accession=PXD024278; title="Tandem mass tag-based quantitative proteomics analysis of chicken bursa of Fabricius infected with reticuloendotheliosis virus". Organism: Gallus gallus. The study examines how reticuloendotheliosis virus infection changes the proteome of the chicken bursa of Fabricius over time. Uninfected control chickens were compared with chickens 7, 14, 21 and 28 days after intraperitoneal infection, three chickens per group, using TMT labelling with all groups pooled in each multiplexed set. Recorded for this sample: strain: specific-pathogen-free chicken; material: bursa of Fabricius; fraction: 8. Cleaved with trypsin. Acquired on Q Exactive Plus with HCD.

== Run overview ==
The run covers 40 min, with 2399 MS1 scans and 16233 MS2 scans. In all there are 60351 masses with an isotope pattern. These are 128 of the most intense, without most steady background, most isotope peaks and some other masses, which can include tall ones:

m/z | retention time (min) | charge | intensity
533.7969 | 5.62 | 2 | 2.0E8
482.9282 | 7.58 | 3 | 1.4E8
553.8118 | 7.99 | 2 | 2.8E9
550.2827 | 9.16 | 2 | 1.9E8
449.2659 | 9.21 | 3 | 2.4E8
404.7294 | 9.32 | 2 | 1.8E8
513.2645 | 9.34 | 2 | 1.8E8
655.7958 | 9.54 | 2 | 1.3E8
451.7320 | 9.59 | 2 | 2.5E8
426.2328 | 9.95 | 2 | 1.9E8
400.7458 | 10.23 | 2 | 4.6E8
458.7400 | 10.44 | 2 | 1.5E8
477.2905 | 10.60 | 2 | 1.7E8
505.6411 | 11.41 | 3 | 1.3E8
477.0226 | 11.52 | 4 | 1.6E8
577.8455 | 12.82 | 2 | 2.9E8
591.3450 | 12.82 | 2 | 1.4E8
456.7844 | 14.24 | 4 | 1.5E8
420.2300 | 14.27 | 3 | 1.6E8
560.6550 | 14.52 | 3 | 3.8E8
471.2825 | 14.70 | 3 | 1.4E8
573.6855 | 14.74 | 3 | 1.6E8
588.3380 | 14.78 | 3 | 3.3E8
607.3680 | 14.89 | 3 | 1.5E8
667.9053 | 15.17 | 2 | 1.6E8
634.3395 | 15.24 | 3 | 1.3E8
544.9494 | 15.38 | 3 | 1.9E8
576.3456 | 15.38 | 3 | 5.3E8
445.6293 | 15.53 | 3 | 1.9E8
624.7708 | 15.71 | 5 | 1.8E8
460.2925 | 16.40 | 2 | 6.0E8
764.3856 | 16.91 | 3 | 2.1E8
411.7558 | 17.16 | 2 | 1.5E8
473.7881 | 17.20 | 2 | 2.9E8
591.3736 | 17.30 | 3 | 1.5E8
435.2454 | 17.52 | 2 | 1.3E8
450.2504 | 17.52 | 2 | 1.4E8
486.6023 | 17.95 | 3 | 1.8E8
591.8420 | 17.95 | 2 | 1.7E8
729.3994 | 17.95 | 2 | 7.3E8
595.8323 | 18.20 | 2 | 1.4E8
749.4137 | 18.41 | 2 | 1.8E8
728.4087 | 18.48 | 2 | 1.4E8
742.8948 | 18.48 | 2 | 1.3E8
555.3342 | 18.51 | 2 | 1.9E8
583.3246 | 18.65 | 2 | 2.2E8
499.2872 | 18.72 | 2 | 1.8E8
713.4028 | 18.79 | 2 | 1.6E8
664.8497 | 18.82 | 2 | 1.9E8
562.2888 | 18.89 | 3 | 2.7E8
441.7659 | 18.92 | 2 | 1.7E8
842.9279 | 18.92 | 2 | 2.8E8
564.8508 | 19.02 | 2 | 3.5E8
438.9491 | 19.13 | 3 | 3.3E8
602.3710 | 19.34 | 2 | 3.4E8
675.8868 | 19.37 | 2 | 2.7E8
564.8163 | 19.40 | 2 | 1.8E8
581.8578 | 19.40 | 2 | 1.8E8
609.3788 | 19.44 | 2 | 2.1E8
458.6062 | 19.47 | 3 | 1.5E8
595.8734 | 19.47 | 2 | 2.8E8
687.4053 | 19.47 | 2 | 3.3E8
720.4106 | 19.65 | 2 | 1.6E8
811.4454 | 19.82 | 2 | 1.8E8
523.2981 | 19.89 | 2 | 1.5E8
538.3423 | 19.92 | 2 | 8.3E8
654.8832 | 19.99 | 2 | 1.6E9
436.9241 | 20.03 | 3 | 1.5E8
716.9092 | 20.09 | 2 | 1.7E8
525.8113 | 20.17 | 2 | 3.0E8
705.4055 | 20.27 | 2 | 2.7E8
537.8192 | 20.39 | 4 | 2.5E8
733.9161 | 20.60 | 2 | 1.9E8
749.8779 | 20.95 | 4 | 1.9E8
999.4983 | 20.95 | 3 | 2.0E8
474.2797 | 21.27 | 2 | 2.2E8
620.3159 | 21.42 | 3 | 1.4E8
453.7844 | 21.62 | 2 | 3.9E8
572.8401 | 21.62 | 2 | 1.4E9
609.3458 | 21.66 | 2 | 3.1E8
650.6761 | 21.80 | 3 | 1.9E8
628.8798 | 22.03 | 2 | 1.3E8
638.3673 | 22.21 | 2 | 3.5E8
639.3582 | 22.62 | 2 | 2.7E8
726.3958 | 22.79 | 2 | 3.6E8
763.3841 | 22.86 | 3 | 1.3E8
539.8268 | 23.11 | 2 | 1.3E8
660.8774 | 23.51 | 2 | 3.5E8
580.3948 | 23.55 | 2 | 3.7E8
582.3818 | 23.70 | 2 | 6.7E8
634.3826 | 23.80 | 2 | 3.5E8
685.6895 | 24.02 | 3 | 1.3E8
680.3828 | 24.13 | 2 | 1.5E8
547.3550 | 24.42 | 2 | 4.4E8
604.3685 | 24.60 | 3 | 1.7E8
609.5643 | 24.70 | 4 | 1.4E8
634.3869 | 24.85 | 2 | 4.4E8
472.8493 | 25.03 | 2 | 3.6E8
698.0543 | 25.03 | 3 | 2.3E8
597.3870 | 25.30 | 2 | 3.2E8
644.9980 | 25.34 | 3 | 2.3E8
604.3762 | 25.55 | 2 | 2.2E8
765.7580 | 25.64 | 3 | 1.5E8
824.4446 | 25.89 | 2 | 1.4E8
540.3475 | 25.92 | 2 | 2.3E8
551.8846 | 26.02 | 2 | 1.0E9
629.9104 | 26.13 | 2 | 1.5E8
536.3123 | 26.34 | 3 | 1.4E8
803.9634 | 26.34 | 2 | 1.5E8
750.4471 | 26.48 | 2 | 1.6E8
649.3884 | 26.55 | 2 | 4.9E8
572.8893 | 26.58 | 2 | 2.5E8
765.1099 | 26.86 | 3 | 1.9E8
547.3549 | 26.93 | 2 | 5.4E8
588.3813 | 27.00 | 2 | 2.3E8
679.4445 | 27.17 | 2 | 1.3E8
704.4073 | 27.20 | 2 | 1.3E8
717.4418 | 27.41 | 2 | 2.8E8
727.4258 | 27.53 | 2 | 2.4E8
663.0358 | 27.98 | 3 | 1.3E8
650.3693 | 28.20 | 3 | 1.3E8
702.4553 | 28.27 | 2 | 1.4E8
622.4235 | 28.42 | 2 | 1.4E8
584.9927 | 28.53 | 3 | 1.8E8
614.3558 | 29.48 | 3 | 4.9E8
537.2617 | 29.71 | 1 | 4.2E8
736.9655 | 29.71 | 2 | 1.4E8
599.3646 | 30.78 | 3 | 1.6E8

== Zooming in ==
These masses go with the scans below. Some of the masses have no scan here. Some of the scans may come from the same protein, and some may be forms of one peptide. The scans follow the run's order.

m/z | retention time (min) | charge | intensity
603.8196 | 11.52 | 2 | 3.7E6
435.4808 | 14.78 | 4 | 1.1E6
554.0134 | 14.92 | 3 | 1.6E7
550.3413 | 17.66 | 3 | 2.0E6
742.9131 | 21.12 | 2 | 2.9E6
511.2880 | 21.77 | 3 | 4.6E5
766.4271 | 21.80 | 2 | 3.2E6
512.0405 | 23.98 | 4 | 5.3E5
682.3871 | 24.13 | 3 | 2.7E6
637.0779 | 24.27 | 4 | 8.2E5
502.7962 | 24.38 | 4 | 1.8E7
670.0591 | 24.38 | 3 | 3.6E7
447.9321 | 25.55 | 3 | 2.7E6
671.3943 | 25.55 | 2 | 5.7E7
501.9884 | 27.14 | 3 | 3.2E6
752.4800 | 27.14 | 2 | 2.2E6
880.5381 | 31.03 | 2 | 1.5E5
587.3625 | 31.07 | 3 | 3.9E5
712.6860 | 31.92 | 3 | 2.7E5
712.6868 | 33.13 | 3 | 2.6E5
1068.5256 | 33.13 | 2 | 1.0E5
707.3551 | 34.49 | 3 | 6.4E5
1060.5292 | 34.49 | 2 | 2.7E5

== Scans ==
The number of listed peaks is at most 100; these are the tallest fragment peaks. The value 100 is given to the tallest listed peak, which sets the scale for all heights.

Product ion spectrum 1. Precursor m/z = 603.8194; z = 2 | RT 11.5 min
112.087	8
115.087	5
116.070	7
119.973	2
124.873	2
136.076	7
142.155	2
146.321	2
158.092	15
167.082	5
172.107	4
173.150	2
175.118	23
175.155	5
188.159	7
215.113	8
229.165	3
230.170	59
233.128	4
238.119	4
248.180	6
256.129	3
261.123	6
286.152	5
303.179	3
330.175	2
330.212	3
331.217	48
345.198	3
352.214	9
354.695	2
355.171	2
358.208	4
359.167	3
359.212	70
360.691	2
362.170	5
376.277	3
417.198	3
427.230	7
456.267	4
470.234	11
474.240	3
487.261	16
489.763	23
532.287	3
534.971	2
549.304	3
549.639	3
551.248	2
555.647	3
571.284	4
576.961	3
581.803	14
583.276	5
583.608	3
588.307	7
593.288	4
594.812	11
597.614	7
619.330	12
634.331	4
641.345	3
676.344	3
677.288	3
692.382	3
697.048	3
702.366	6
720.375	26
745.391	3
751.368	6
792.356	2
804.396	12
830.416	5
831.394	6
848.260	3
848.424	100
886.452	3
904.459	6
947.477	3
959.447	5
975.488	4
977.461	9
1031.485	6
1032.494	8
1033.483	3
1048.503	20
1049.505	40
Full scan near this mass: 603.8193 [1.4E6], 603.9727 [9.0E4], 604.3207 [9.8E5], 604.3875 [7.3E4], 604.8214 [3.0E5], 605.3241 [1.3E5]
Assignments: {"immonium R-NH3": 112.087, "immonium Y": 136.076, "y1-NH3+": 158.092, "y1+": 175.118, "y2-NH3+": 215.113, "tag ion": 230.170, "int PY-CO": 233.128, "int PSA-H2O": 238.119, "int PSA": 256.129, "int PY": 261.123, "y3-NH3+": 286.152, "y3+": 303.179, "a1+": 331.217, "b1+": 359.212, "int PYT": 362.170, "b2+": 456.267, "y5-NH3+": 470.234, "y5+": 487.261, "y6-NH3+": 571.284, "y6+": 588.307, "precursor-H2O++": 594.812, "b3+": 619.330, "a4+": 692.382, "b4-H2O+": 702.366, "b4+": 720.375, "y7+": 751.368, "y8-H2O+": 830.416, "y8-NH3+": 831.394, "y8+": 848.424, "b6-H2O+": 886.452, "b6+": 904.459, "b7+": 975.488}
Proposed peptide: (tmt)-EPYTPSAGR, confident, 99%
Protein: Myelin protein zero like 2 (MPZL2, A0A1D5PLF4)

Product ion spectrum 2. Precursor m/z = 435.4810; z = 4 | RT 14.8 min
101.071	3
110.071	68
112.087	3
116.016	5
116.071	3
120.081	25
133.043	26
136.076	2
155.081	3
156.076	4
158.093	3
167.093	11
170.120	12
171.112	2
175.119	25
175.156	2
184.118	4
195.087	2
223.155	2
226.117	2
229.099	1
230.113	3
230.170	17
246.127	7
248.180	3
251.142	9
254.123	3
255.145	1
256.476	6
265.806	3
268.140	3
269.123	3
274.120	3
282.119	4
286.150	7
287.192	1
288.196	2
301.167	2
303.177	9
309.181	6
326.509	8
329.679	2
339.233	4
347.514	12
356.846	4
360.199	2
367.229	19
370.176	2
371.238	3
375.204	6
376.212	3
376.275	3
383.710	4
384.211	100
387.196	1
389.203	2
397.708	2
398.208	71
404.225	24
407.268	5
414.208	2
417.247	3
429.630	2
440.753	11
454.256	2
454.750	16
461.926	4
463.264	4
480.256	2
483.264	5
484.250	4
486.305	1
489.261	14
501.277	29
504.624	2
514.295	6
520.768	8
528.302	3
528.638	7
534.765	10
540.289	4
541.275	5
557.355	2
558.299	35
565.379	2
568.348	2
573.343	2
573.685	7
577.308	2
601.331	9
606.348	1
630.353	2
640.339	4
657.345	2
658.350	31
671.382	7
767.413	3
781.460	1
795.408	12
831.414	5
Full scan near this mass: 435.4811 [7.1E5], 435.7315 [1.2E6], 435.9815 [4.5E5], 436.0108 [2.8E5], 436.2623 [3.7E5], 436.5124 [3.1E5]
Assignments: {"immonium Q": 101.071, "immonium H": 110.071, "immonium R-NH3": 112.087, "immonium F": 120.081, "immonium C(cam)": 133.043, "int GP": 155.081, "y1-NH3+": 158.093, "int GH-CO": 167.093, "int IG": 171.112, "y1+": 175.119, "b1++": 184.118, "int GH": 195.087, "int TQ": 230.113, "tag ion": 230.170, "int LC(cam)-CO": 246.127, "y4++": 251.142, "b5+++": 265.806, "int LC(cam)": 274.120, "int SGH": 282.119, "y2-NH3+": 286.150, "b3++": 301.167, "y2+": 303.177, "b4++": 329.679, "a1+": 339.233, "b7+++": 356.846, "b1+": 367.229, "y3-NH3+": 387.196, "b5-H2O++": 389.203, "b5++": 398.208, "y3+": 404.225, "b6++": 454.750, "y4-H2O+": 483.264, "y4-NH3+": 484.250, "a2+": 486.305, "y4+": 501.277, "b2+": 514.295, "b7++": 534.765, "y5-H2O+": 540.289, "y5+": 558.299, "b3+": 601.331, "a4+": 630.353, "b4-H2O+": 640.339, "b4+": 658.350, "y6+": 671.382, "a5+": 767.413, "b5+": 795.408, "y7+": 831.414}
Proposed peptide: (tmt)-HFSGHLC(cam)IGPTQR, confident, 99%
Protein: Lysosomal protective protein (CTSA, A0A8V0YMN1)

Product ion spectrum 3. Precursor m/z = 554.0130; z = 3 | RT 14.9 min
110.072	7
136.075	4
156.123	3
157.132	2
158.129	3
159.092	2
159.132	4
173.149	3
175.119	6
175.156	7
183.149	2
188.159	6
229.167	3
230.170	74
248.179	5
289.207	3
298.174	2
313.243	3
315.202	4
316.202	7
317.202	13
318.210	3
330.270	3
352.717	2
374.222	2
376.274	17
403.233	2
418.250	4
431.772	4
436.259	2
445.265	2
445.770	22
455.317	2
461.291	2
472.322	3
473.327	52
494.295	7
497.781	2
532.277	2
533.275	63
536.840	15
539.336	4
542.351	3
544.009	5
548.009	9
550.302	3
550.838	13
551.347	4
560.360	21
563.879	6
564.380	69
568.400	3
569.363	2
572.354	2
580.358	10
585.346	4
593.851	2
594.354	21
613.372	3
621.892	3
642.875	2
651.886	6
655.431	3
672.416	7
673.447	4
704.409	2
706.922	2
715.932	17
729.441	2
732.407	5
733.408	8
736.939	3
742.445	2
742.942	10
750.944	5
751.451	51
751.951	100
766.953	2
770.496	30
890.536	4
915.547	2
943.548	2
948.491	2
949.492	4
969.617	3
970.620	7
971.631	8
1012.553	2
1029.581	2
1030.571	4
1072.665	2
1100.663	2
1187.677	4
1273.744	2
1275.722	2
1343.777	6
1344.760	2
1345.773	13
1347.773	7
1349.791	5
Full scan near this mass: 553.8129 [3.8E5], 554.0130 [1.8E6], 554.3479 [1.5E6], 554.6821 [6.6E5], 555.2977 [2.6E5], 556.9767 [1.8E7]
Assignments: {"tag ion": 230.170, "a1+": 289.207, "int PLS": 298.174, "b1+": 317.202, "y1+": 376.274, "b2+": 418.250, "b4++": 445.770, "y2-H2O+": 455.317, "y2+": 473.327, "b5++": 494.295, "b3+": 533.275, "y3-H2O+": 542.351, "precursor-H2O+++": 548.009, "b6++": 550.838, "y3+": 560.360, "y6++": 564.380, "int K(tmt)PL": 568.400, "b7-H2O++": 585.346, "b7++": 594.354, "y7++": 621.892, "b8++": 642.875, "y4-H2O+": 655.431, "y8++": 672.416, "y4+": 673.447, "y5+": 770.496, "b4+": 890.536, "b6+": 1100.663}
Proposed peptide: (tmt)-STDK(tmt)PLSPK(tmt), confident, 99%
Protein: Rho guanine nucleotide exchange factor 6 (ARHGEF6, Q5ZLR6)

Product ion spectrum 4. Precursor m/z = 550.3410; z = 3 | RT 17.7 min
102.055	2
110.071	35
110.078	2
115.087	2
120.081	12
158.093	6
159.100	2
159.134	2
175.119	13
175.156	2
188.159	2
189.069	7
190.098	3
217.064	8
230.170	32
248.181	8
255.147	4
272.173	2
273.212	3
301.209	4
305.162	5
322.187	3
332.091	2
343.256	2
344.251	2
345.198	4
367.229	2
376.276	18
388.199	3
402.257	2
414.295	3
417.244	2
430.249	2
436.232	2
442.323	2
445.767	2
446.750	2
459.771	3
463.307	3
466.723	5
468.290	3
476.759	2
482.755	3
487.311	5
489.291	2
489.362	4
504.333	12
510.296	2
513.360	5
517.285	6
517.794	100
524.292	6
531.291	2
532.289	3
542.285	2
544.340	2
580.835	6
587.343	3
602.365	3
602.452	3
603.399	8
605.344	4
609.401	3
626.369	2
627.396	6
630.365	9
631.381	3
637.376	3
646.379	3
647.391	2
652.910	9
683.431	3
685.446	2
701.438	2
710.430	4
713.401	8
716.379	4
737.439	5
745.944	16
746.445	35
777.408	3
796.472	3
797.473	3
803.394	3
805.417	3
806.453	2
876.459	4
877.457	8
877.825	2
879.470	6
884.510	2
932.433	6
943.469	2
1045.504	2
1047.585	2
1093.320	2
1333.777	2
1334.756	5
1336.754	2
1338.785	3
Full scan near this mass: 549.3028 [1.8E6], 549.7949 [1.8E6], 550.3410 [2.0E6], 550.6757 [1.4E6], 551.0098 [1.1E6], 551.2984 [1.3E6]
Assignments: {"immonium E": 102.055, "tag ion": 230.170, "b1+": 345.198, "y1+": 376.276, "b4++": 459.771, "y2+": 489.362, "b5++": 524.292, "precursor-H2O+++": 544.340, "b6++": 580.835, "y3+": 602.452, "y6++": 609.401, "b7++": 637.376, "y7++": 652.910, "b5+": 1047.585}
Proposed peptide: (tmt)-DSK(tmt)EEILK(tmt), leaning, 80%
Protein: Centrin 2 (CETN2, F1NM71), if the peptide is right

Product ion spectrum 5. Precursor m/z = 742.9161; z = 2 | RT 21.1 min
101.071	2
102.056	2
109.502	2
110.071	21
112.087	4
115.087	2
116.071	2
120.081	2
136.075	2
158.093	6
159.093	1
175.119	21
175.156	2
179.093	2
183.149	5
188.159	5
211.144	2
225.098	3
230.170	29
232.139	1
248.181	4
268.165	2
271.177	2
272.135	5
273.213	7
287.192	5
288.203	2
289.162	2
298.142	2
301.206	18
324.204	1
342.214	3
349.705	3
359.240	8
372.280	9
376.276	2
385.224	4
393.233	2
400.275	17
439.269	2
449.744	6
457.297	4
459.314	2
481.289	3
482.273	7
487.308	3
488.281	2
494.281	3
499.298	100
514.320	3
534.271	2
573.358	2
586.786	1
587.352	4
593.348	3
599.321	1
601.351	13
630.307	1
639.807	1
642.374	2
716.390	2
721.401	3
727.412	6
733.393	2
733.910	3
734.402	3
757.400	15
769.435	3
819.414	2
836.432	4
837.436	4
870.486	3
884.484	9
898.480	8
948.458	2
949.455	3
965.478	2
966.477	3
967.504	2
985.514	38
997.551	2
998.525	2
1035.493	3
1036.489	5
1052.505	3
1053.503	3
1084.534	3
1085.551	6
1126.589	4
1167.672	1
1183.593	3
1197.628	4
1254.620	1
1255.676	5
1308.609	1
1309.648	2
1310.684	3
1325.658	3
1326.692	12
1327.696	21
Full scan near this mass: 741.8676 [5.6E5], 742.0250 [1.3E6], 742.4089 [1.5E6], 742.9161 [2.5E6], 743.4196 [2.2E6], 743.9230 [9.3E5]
Assignments: {"immonium E": 102.056, "immonium R-NH3": 112.087, "y1-NH3+": 158.093, "y1+": 175.119, "tag ion": 230.170, "y2-NH3+": 271.177, "b1+": 287.192, "y2+": 288.203, "int PAE": 298.142, "y3-NH3+": 342.214, "y3+": 359.240, "a2+": 372.280, "b2+": 400.275, "a3+": 459.314, "b3+": 487.308, "y4+": 488.281, "y10-H2O++": 534.271, "a4+": 573.358, "y5+": 587.352, "b4+": 601.351, "y6+": 716.390, "precursor-H2O++": 733.910, "precursor-NH3++": 734.402, "b6+": 769.435, "a7+": 870.486, "y8+": 884.484, "b7+": 898.480, "b8+": 997.551, "y9+": 998.525, "y10+": 1085.551, "b9+": 1126.589, "b10+": 1197.628}
Proposed peptide: (tmt)-GLSNPAEVEALR, confident, 99%
Protein: Retinoic acid receptor RXR (RXRA, A0A8V1ADP0)

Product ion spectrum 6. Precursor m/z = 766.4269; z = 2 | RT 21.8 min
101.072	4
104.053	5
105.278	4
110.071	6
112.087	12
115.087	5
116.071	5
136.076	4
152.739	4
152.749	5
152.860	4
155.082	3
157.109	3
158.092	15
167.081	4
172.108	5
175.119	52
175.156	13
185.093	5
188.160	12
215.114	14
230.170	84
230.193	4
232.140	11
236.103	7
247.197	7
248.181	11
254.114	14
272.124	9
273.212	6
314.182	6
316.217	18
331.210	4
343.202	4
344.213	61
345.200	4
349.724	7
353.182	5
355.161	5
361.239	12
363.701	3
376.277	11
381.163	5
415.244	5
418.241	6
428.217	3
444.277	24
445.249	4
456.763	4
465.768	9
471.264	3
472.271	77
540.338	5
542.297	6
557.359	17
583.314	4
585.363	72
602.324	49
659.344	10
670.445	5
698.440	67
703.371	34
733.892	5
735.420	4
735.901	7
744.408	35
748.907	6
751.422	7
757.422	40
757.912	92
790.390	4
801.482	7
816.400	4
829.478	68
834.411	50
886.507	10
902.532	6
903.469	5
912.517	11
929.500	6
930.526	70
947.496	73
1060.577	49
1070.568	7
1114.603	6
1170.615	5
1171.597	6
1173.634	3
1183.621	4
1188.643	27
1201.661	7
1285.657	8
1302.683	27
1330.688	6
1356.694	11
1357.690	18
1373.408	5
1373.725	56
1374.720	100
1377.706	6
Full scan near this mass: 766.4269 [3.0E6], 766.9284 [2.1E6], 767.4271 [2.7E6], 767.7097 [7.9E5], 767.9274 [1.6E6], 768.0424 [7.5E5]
Assignments: {"immonium Q": 101.072, "immonium M": 104.053, "immonium R-NH3": 112.087, "y1-H2O+": 157.109, "y1-NH3+": 158.092, "int PS-H2O": 167.081, "y1+": 175.119, "int PS": 185.093, "y2-NH3+": 215.114, "tag ion": 230.170, "y2+": 232.140, "int PSS-H2O": 254.114, "int PSS": 272.124, "y3-NH3+": 314.182, "a1+": 316.217, "y3+": 331.210, "b1+": 344.213, "y4+": 418.241, "int PSSVG": 428.217, "a2+": 444.277, "b2+": 472.271, "a3+": 557.359, "y6+": 602.324, "a4+": 670.445, "b4+": 698.440, "y7+": 703.371, "precursor-H2O++": 757.422, "precursor-NH3++": 757.912, "a5+": 801.482, "y8-H2O+": 816.400, "b5+": 829.478, "y8+": 834.411, "a6+": 902.532, "b6-H2O+": 912.517, "b6+": 930.526, "y9+": 947.496, "y10+": 1060.577, "b8+": 1114.603, "b9-H2O+": 1183.621, "y11+": 1188.643}
Proposed peptide: (tmt)-NQLLMTPSSVGR, confident, 99%
Protein: Inner centromere protein (INCENP, A0A8V1A7E1)

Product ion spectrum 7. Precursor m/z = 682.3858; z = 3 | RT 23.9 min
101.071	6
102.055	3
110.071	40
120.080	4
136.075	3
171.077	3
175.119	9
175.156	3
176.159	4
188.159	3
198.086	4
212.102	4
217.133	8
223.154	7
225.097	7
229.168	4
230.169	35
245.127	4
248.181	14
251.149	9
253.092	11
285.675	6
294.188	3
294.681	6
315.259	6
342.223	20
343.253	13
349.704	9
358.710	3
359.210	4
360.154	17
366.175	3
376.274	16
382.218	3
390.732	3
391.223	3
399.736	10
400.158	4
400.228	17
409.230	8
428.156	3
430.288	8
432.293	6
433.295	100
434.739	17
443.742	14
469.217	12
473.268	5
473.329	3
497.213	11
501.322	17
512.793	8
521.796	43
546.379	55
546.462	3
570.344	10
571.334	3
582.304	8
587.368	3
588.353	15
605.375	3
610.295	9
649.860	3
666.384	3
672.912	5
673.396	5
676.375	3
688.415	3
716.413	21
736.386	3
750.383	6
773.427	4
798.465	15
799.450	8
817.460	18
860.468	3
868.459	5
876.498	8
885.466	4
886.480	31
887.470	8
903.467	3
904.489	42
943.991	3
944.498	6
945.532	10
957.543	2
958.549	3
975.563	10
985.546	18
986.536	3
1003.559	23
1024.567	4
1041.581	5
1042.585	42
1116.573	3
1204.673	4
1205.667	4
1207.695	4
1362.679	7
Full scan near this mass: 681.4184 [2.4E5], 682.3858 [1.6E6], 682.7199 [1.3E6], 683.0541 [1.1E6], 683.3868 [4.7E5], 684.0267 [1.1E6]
Assignments: {"immonium Q": 101.071, "immonium H": 110.071, "immonium F": 120.080, "int PF-CO": 217.133, "int HL-CO": 223.154, "int DH-CO": 225.097, "tag ion": 230.169, "int PF": 245.127, "int HL": 251.149, "int DH": 253.092, "a1+": 315.259, "y4++": 342.223, "b1+": 343.253, "int PFD": 360.154, "int DHL": 366.175, "y1+": 376.274, "y5-H2O++": 390.732, "y5-NH3++": 391.223, "y5++": 399.736, "int FDH": 400.158, "b2+": 430.288, "y2+": 433.295, "y6++": 473.268, "a3+": 473.329, "int PFDH": 497.213, "b3+": 501.322, "y7-H2O++": 512.793, "y7++": 521.796, "y3+": 546.379, "b4-H2O+": 570.344, "y8++": 571.334, "b4+": 588.353, "int PFDHL": 610.295, "precursor-H2O+++": 676.375, "a5+": 688.415, "b5+": 716.413, "b12++": 750.383, "y5+": 798.465, "b6-H2O+": 799.450, "b6+": 817.460, "a7+": 876.498, "b7-H2O+": 886.480, "b7-NH3+": 887.470, "b7+": 904.489, "y6+": 945.532, "a8+": 975.563, "b8-H2O+": 985.546, "b8-NH3+": 986.536, "b8+": 1003.559, "y7-H2O+": 1024.567, "y7+": 1042.585}
Proposed peptide: (tmt)-ISASQTSVPFDHLGK(tmt), confident, 99%
Protein: Casein kinase I isoform epsilon (CSNK1E, Q5ZLL1)

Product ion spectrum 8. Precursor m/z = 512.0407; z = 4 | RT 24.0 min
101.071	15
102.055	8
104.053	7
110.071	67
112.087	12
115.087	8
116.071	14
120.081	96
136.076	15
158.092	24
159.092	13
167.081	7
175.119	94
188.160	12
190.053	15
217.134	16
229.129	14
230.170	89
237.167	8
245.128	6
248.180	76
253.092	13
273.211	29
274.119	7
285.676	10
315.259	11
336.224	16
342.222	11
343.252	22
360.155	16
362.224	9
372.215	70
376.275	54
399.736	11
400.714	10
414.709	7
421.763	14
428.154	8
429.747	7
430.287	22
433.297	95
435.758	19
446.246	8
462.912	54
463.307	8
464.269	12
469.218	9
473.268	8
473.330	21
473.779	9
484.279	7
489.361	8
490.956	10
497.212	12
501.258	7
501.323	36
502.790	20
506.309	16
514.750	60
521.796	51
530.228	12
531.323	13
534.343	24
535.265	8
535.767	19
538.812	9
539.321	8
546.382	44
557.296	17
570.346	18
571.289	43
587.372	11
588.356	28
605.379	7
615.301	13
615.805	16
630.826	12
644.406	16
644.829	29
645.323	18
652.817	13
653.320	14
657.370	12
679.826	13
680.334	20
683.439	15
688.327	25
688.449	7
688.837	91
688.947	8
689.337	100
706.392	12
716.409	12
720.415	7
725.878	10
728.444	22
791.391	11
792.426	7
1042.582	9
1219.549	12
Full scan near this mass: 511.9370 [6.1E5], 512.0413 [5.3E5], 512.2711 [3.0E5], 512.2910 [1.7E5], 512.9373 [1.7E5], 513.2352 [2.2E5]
The same neutral mass as scan 7, in a different charge state and at about the same time. Recurring here: scan 7's y1+, y2+, y3+, y4++, y5++, y6++, y7+ and y7++.
Assignments: {"immonium Q": 101.071, "immonium H": 110.071, "immonium F": 120.081, "tag ion": 230.170, "a1+": 315.259, "y4++": 342.222, "b1+": 343.252, "int PFD": 360.155, "y1+": 376.275, "y5++": 399.736, "b2+": 430.287, "y2+": 433.297, "y6-H2O++": 464.269, "y6++": 473.268, "a3+": 473.330, "int PFDH": 497.212, "b3+": 501.323, "y7++": 521.796, "y3+": 546.382, "b4-H2O+": 570.346, "b4+": 588.356, "y4+": 683.439, "b5+": 716.409, "y7+": 1042.582}
Proposed peptide: (tmt)-ISASQTSVPFDHLGK(tmt), confident, 99%
Protein: Casein kinase I isoform epsilon (CSNK1E, Q5ZLL1)

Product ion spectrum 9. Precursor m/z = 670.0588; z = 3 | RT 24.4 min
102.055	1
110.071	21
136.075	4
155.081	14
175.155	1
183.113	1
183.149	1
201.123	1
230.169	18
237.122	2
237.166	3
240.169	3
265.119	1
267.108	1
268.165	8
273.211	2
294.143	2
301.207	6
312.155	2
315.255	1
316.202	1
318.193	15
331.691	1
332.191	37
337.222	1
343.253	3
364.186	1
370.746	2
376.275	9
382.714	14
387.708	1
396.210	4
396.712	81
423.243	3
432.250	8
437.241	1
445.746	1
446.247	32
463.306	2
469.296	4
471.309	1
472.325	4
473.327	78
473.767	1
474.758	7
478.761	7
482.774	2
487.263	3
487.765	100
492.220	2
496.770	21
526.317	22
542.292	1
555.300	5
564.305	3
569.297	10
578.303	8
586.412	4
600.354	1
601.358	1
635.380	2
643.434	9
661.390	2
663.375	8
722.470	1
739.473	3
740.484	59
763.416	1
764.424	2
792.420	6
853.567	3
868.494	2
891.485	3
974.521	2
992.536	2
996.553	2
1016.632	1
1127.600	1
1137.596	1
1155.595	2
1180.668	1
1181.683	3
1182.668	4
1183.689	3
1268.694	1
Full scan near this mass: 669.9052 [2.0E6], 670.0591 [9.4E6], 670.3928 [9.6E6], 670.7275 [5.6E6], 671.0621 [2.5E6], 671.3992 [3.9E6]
Assignments: {"immonium E": 102.055, "immonium H": 110.071, "immonium Y": 136.075, "int PG": 155.081, "int VT-H2O": 183.113, "int VT": 201.123, "tag ion": 230.169, "int TY-CO": 237.122, "y2++": 237.166, "int TY": 265.119, "int HE": 267.108, "int LPG": 268.165, "a1+": 273.211, "b1+": 301.207, "b5++": 332.191, "int VTY": 364.186, "y5++": 370.746, "y1+": 376.275, "b6-H2O++": 387.708, "b6++": 396.712, "b7-H2O++": 437.241, "b7++": 446.247, "b3+": 469.296, "y2+": 473.327, "b8-H2O++": 487.765, "int PAGHE": 492.220, "b8++": 496.770, "b4+": 526.317, "b9-H2O++": 569.297, "b9++": 578.303, "y3+": 586.412, "a5+": 635.380, "y4+": 643.434, "b5+": 663.375, "y5+": 740.484, "a6+": 764.424, "b6+": 792.420, "y6+": 853.567, "b7+": 891.485, "b8-H2O+": 974.521, "b8+": 992.536, "y7+": 1016.632, "a9+": 1127.600, "b9-H2O+": 1137.596, "b9+": 1155.595}
Proposed peptide: (tmt)-APAGHEVTYLPGLPK(tmt), confident, 99%
Protein: Lysosomal protective protein (CTSA, A0A8V0YMN1)

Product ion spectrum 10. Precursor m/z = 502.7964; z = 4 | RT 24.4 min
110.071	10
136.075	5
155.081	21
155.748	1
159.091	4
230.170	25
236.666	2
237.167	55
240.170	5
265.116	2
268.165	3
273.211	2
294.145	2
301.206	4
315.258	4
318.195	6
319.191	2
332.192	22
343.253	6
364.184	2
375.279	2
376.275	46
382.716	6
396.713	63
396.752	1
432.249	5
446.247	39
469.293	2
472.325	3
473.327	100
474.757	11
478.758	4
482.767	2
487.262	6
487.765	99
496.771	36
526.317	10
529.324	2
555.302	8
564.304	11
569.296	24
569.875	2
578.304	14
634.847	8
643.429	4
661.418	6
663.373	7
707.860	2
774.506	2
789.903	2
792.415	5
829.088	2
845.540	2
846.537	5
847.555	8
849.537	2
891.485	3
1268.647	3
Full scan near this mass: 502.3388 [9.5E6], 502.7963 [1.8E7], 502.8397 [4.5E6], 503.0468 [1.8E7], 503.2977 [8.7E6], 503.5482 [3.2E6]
Same neutral mass as scan 9, in a different charge state and at about the same time. Recurring here: that scan's b7+, b7++, b8++, b9++, y1+, y2+, y2++ and y4+.
Assignments: {"immonium H": 110.071, "immonium Y": 136.075, "int PG": 155.081, "tag ion": 230.170, "y2++": 237.167, "int TY": 265.116, "int LPG": 268.165, "a1+": 273.211, "b1+": 301.206, "b5++": 332.192, "int VTY": 364.184, "y1+": 376.275, "b6++": 396.713, "b7++": 446.247, "b3+": 469.293, "y2+": 473.327, "b8-H2O++": 487.765, "b8++": 496.771, "b4+": 526.317, "b9-H2O++": 569.296, "b9++": 578.304, "b10++": 634.847, "y4+": 643.429, "b5+": 663.373, "b6+": 792.415, "b7+": 891.485}
Proposed peptide: (tmt)-APAGHEVTYLPGLPK(tmt), confident, 99%
Protein: Lysosomal protective protein (CTSA, A0A8V0YMN1)

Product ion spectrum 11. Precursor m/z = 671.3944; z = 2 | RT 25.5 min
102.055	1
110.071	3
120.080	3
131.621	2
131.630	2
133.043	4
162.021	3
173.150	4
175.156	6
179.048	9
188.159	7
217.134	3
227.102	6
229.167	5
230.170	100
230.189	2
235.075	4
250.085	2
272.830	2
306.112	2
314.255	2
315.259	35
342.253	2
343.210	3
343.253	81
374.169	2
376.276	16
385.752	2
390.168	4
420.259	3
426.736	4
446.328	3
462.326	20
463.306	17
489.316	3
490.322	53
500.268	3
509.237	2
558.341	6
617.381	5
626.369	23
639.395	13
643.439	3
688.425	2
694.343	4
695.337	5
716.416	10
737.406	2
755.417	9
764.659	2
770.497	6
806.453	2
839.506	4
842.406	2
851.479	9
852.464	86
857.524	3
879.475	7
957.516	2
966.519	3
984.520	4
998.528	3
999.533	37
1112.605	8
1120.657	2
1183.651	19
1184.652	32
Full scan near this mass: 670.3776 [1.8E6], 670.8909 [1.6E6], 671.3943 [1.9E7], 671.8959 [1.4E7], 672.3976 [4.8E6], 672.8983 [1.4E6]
Assignments: {"immonium E": 102.055, "immonium F": 120.080, "int PE": 227.102, "tag ion": 230.170, "a1+": 315.259, "b1+": 343.253, "int FPE": 374.169, "y1+": 376.276, "int PEY": 390.168, "y5++": 426.736, "a2+": 462.326, "y2+": 463.306, "b2+": 490.322, "y6++": 500.268, "y3+": 626.369, "a4+": 688.425, "b4+": 716.416, "y4-H2O+": 737.406, "y4+": 755.417, "a5+": 851.479, "y5+": 852.464, "b5+": 879.475, "b6+": 966.519, "y6+": 999.533}
Proposed peptide: (tmt)-LFPEYSK(tmt), confident, 99%
Protein: Lysosomal protective protein (CTSA, A0A8V0YMN1)

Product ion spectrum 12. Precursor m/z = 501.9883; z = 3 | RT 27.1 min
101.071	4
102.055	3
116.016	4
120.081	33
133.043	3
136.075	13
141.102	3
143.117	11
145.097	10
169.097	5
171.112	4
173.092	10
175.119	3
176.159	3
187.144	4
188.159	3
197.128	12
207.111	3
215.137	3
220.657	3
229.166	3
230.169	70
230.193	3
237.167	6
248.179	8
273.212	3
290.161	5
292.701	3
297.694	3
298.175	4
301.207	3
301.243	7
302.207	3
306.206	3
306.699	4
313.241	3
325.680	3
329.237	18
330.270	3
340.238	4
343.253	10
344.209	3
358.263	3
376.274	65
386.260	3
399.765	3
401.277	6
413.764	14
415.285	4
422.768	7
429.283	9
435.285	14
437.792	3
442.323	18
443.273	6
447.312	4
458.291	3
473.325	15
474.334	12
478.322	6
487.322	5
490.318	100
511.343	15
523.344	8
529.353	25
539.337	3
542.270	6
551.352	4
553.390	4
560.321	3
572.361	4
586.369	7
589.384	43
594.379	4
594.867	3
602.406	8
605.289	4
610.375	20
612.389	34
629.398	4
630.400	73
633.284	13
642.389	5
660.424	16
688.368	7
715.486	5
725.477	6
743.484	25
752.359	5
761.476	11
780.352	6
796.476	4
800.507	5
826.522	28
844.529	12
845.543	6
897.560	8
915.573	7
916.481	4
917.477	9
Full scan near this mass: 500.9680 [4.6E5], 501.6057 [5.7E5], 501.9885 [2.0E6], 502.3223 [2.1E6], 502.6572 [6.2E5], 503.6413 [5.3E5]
Assignments: {"int AV-CO": 143.117, "int TA-CO": 145.097, "int AV": 171.112, "int TA": 173.092, "int TL-CO": 187.144, "int TL-H2O": 197.128, "int TL": 215.137, "tag ion": 230.169, "a1+": 301.243, "b1+": 329.237, "y1-H2O+": 358.263, "y1+": 376.274, "b2+": 442.323, "y2+": 490.318, "b3-H2O+": 511.343, "b3+": 529.353, "y3-NH3+": 572.361, "y3+": 589.384, "a4+": 602.406, "b4-H2O+": 612.389, "b4+": 630.400, "y4+": 660.424, "a5+": 715.486, "b5-H2O+": 725.477, "b5+": 743.484, "y5+": 761.476, "b6-H2O+": 826.522, "b6+": 844.529, "b7-H2O+": 897.560, "b7+": 915.573}
Proposed peptide: (tmt)-VLSTLTAVNK(tmt), confident, 99%
Protein: Rho guanine nucleotide exchange factor 6 (ARHGEF6, Q5ZLR6)

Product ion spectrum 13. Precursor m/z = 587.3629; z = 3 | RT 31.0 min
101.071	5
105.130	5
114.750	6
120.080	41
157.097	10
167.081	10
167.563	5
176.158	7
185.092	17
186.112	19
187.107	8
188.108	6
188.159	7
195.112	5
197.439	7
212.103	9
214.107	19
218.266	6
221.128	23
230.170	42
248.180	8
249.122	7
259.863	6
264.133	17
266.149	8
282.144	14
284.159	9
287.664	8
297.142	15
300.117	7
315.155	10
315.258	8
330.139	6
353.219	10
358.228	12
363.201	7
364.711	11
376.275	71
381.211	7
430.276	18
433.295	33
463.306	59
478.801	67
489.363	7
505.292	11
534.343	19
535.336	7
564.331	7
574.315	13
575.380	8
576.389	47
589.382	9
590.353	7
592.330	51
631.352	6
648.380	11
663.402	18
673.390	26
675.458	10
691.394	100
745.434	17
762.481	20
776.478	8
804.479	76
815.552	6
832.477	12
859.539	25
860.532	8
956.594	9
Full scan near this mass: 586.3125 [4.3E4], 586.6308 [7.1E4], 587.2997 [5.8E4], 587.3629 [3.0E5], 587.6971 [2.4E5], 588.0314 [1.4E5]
Assignments: {"immonium Q": 101.071, "immonium F": 120.080, "int PS-CO": 157.097, "int PS-H2O": 167.081, "int PS": 185.092, "int SV": 187.107, "int PP": 195.112, "tag ion": 230.170, "int PPS-H2O": 264.133, "int PSV-H2O": 266.149, "int PPS": 282.144, "int PSV": 284.159, "b1+": 358.228, "y1+": 376.275, "int PPSV": 381.211, "y6++": 430.276, "y2+": 463.306, "y7++": 478.801, "b2+": 505.292, "a3+": 564.331, "b3-H2O+": 574.315, "y3+": 576.389, "b3+": 592.330, "a4+": 663.402, "b4-H2O+": 673.390, "y4+": 675.458, "b4+": 691.394, "b5+": 804.479, "y6+": 859.539, "y7+": 956.594}
Proposed peptide: (tmt)-QFSVLPPSVLSK(tmt), confident, 99%
Protein: Activating signal cointegrator 1 complex subunit 3 (ascc3, F1NTD6)

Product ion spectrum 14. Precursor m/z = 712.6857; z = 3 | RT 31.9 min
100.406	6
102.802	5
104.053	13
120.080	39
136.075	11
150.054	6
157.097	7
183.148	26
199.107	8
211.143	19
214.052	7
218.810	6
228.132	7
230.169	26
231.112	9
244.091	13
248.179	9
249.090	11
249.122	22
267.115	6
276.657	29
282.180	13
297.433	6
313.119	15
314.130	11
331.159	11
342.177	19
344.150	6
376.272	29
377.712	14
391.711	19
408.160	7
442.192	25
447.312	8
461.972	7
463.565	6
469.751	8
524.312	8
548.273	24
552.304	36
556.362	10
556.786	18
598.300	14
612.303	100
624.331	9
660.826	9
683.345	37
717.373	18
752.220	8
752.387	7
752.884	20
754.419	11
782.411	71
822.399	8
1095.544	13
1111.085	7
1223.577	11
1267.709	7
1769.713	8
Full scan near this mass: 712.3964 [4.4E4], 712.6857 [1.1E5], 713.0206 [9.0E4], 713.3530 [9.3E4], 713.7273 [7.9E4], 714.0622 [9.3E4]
Assignments: {"immonium M": 104.053, "immonium F": 120.080, "int PL-CO": 183.148, "int PT": 199.107, "int PL": 211.143, "tag ion": 230.169, "int DQ": 244.091, "int TM(ox)": 249.090, "y2-CH4SO+": 249.122, "b4++": 276.657, "int PLA": 282.180, "y2+": 313.119, "b5++": 342.177, "b6++": 391.711, "int PTDQ": 442.192, "a4+": 524.312, "b9++": 548.273, "b4+": 552.304, "b10++": 612.303, "b11++": 660.826, "b5+": 683.345, "b12++": 717.373, "b13++": 752.884, "a6+": 754.419, "b6+": 782.411, "b9+": 1095.544}
Proposed peptide: (tmt)-GAGHMVPTDQPLAAFTM(ox)F, confident, 99%
Protein: Lysosomal protective protein (CTSA, A0A8V0YMN1)

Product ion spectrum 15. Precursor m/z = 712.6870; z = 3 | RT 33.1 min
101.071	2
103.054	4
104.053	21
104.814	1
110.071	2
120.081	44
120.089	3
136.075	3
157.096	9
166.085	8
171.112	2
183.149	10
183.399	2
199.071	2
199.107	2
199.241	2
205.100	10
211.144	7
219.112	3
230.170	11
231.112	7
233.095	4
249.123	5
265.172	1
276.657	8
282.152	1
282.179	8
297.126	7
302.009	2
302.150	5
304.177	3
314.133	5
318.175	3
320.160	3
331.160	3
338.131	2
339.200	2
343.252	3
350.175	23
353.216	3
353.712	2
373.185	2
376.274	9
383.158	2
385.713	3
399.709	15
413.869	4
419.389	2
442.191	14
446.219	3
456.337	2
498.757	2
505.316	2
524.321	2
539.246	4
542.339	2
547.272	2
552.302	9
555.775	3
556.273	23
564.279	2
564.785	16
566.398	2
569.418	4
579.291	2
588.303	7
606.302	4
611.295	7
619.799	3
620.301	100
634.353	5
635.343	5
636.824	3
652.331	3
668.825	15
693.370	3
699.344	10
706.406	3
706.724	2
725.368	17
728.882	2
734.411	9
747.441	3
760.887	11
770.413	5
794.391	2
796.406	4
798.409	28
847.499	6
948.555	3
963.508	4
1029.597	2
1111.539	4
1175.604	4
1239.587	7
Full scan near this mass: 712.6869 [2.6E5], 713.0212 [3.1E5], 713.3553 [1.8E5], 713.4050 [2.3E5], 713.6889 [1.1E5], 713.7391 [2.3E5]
Assignments: {"immonium Q": 101.071, "immonium M": 104.053, "immonium H": 110.071, "immonium F": 120.081, "y1+": 166.085, "int PT-CO": 171.112, "int PL-CO": 183.149, "int PT": 199.107, "int TM-CO": 205.100, "int PL": 211.144, "int AF": 219.112, "tag ion": 230.170, "int FT-H2O": 231.112, "int TM": 233.095, "int FT": 249.123, "b4++": 276.657, "int PLA": 282.179, "y2+": 297.126, "int AFT-H2O": 302.150, "int PTD": 314.133, "int AFT": 320.160, "int QPL": 339.200, "b5++": 350.175, "int PLAA": 353.216, "b6++": 399.709, "int PTDQ": 442.191, "b8++": 498.757, "int PTDQP": 539.246, "b9-H2O++": 547.272, "b4+": 552.302, "b9++": 556.273, "b10-H2O++": 611.295, "b10++": 620.301, "b5-CH4SO+": 635.343, "int PTDQPL": 652.331, "b11++": 668.825, "b5+": 699.344, "b12++": 725.368, "b6-CH4SO+": 734.411, "b13++": 760.887, "a6+": 770.413, "b14++": 796.406, "b6+": 798.409, "b9+": 1111.539, "b10-CH4SO+": 1175.604, "b10+": 1239.587}
Proposed peptide: (tmt)-GAGHM(ox)VPTDQPLAAFTMF, confident, 99%
Protein: Lysosomal protective protein (CTSA, A0A8V0YMN1)

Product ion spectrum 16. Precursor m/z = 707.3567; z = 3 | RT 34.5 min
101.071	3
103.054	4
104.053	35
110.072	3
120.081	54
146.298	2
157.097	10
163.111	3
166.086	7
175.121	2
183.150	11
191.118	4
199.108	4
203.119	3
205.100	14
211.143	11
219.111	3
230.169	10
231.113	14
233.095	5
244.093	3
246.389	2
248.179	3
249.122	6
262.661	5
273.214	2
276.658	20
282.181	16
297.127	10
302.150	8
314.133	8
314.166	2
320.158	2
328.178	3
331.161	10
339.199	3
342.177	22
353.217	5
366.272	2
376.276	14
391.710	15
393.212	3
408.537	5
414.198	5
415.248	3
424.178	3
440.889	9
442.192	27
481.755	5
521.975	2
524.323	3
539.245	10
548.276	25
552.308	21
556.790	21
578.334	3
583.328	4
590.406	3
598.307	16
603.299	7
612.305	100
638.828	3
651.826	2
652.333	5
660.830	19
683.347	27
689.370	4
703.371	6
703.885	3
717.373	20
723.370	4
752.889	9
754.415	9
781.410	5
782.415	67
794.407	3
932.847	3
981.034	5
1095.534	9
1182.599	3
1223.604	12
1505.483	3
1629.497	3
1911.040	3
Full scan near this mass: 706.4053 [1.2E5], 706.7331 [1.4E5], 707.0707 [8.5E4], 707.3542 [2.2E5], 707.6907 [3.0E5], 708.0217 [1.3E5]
Relative to scan 14, this peptide measures about 15.99 Da lighter. The peaks in common include scan 14's b6+, b6++, b9+, b9++, b10++, b11++, b12++ and b13++. Moved by the same mass: that scan's y2+ to 297.127.
Assignments: {"immonium Q": 101.071, "immonium M": 104.053, "immonium H": 110.072, "immonium F": 120.081, "y1+": 166.086, "int PL-CO": 183.150, "int AF-CO": 191.118, "int PT": 199.108, "int TM-CO": 205.100, "int PL": 211.143, "int AF": 219.111, "tag ion": 230.169, "int FT-H2O": 231.113, "int TM": 233.095, "int DQ": 244.093, "int FT": 249.122, "b4++": 276.658, "int PLA": 282.181, "y2+": 297.127, "int AFT-H2O": 302.150, "int PTD": 314.133, "int AFT": 320.158, "b5++": 342.177, "int PLAA": 353.217, "b6++": 391.710, "b3+": 415.248, "int PTDQ": 442.192, "b8-H2O++": 481.755, "int PTDQP": 539.245, "b9++": 548.276, "b4+": 552.308, "b10-H2O++": 603.299, "b10++": 612.305, "b11-H2O++": 651.826, "b11++": 660.830, "b5+": 683.347, "b12++": 717.373, "b13++": 752.889, "b6+": 782.415, "b9+": 1095.534, "b10+": 1223.604}
Proposed peptide: (tmt)-GAGHMVPTDQPLAAFTMF, confident, 99%
Protein: Lysosomal protective protein (CTSA, A0A8V0YMN1)

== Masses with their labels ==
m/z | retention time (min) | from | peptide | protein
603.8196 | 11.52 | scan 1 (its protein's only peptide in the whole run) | (tmt)-EPYTPSAGR | MPZL2 (rests on one peptide)
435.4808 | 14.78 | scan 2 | (tmt)-HFSGHLC(cam)IGPTQR | CTSA
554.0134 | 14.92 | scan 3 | (tmt)-STDK(tmt)PLSPK(tmt) | ARHGEF6
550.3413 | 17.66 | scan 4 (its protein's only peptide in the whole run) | (tmt)-DSK(tmt)EEILK(tmt) (uncertain) | CETN2, if the peptide is right (rests on one peptide)
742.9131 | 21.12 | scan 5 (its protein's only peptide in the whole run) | (tmt)-GLSNPAEVEALR | RXRA (rests on one peptide)
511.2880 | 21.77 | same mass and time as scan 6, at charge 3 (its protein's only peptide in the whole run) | (tmt)-NQLLMTPSSVGR | INCENP (rests on one peptide)
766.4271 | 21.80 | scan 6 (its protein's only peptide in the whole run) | (tmt)-NQLLMTPSSVGR | INCENP (rests on one peptide)
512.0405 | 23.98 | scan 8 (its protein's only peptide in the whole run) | (tmt)-ISASQTSVPFDHLGK(tmt) | CSNK1E (rests on one peptide)
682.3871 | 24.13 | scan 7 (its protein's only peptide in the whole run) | (tmt)-ISASQTSVPFDHLGK(tmt) | CSNK1E (rests on one peptide)
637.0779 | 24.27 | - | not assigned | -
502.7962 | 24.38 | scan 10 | (tmt)-APAGHEVTYLPGLPK(tmt) | CTSA
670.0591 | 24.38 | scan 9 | (tmt)-APAGHEVTYLPGLPK(tmt) | CTSA
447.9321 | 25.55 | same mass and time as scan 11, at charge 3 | (tmt)-LFPEYSK(tmt) | CTSA
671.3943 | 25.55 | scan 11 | (tmt)-LFPEYSK(tmt) | CTSA
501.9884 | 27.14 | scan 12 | (tmt)-VLSTLTAVNK(tmt) | ARHGEF6
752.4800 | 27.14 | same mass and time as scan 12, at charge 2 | (tmt)-VLSTLTAVNK(tmt) | ARHGEF6
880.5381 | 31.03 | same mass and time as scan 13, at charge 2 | (tmt)-QFSVLPPSVLSK(tmt) | ascc3
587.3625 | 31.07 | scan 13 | (tmt)-QFSVLPPSVLSK(tmt) | ascc3
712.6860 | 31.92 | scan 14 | (tmt)-GAGHMVPTDQPLAAFTM(ox)F | CTSA
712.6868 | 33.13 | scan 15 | (tmt)-GAGHM(ox)VPTDQPLAAFTMF | CTSA
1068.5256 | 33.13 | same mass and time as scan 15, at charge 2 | (tmt)-GAGHM(ox)VPTDQPLAAFTMF | CTSA
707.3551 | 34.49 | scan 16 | (tmt)-GAGHMVPTDQPLAAFTMF | CTSA
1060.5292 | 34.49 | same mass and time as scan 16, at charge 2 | (tmt)-GAGHMVPTDQPLAAFTMF | CTSA

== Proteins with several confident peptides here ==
- Scans 2, 9, 10, 11, 14, 15 and 16: 4 peptides of Lysosomal protective protein (CTSA, A0A8V0YMN1). These scans cover residues 675-689, 695-707, 809-815 and 1102-1119 of its 1128 residues.
- Scans 3 and 12: 2 peptides of Rho guanine nucleotide exchange factor 6 (ARHGEF6, Q5ZLR6). These scans cover residues 99-108 and 211-219 of its 764 residues.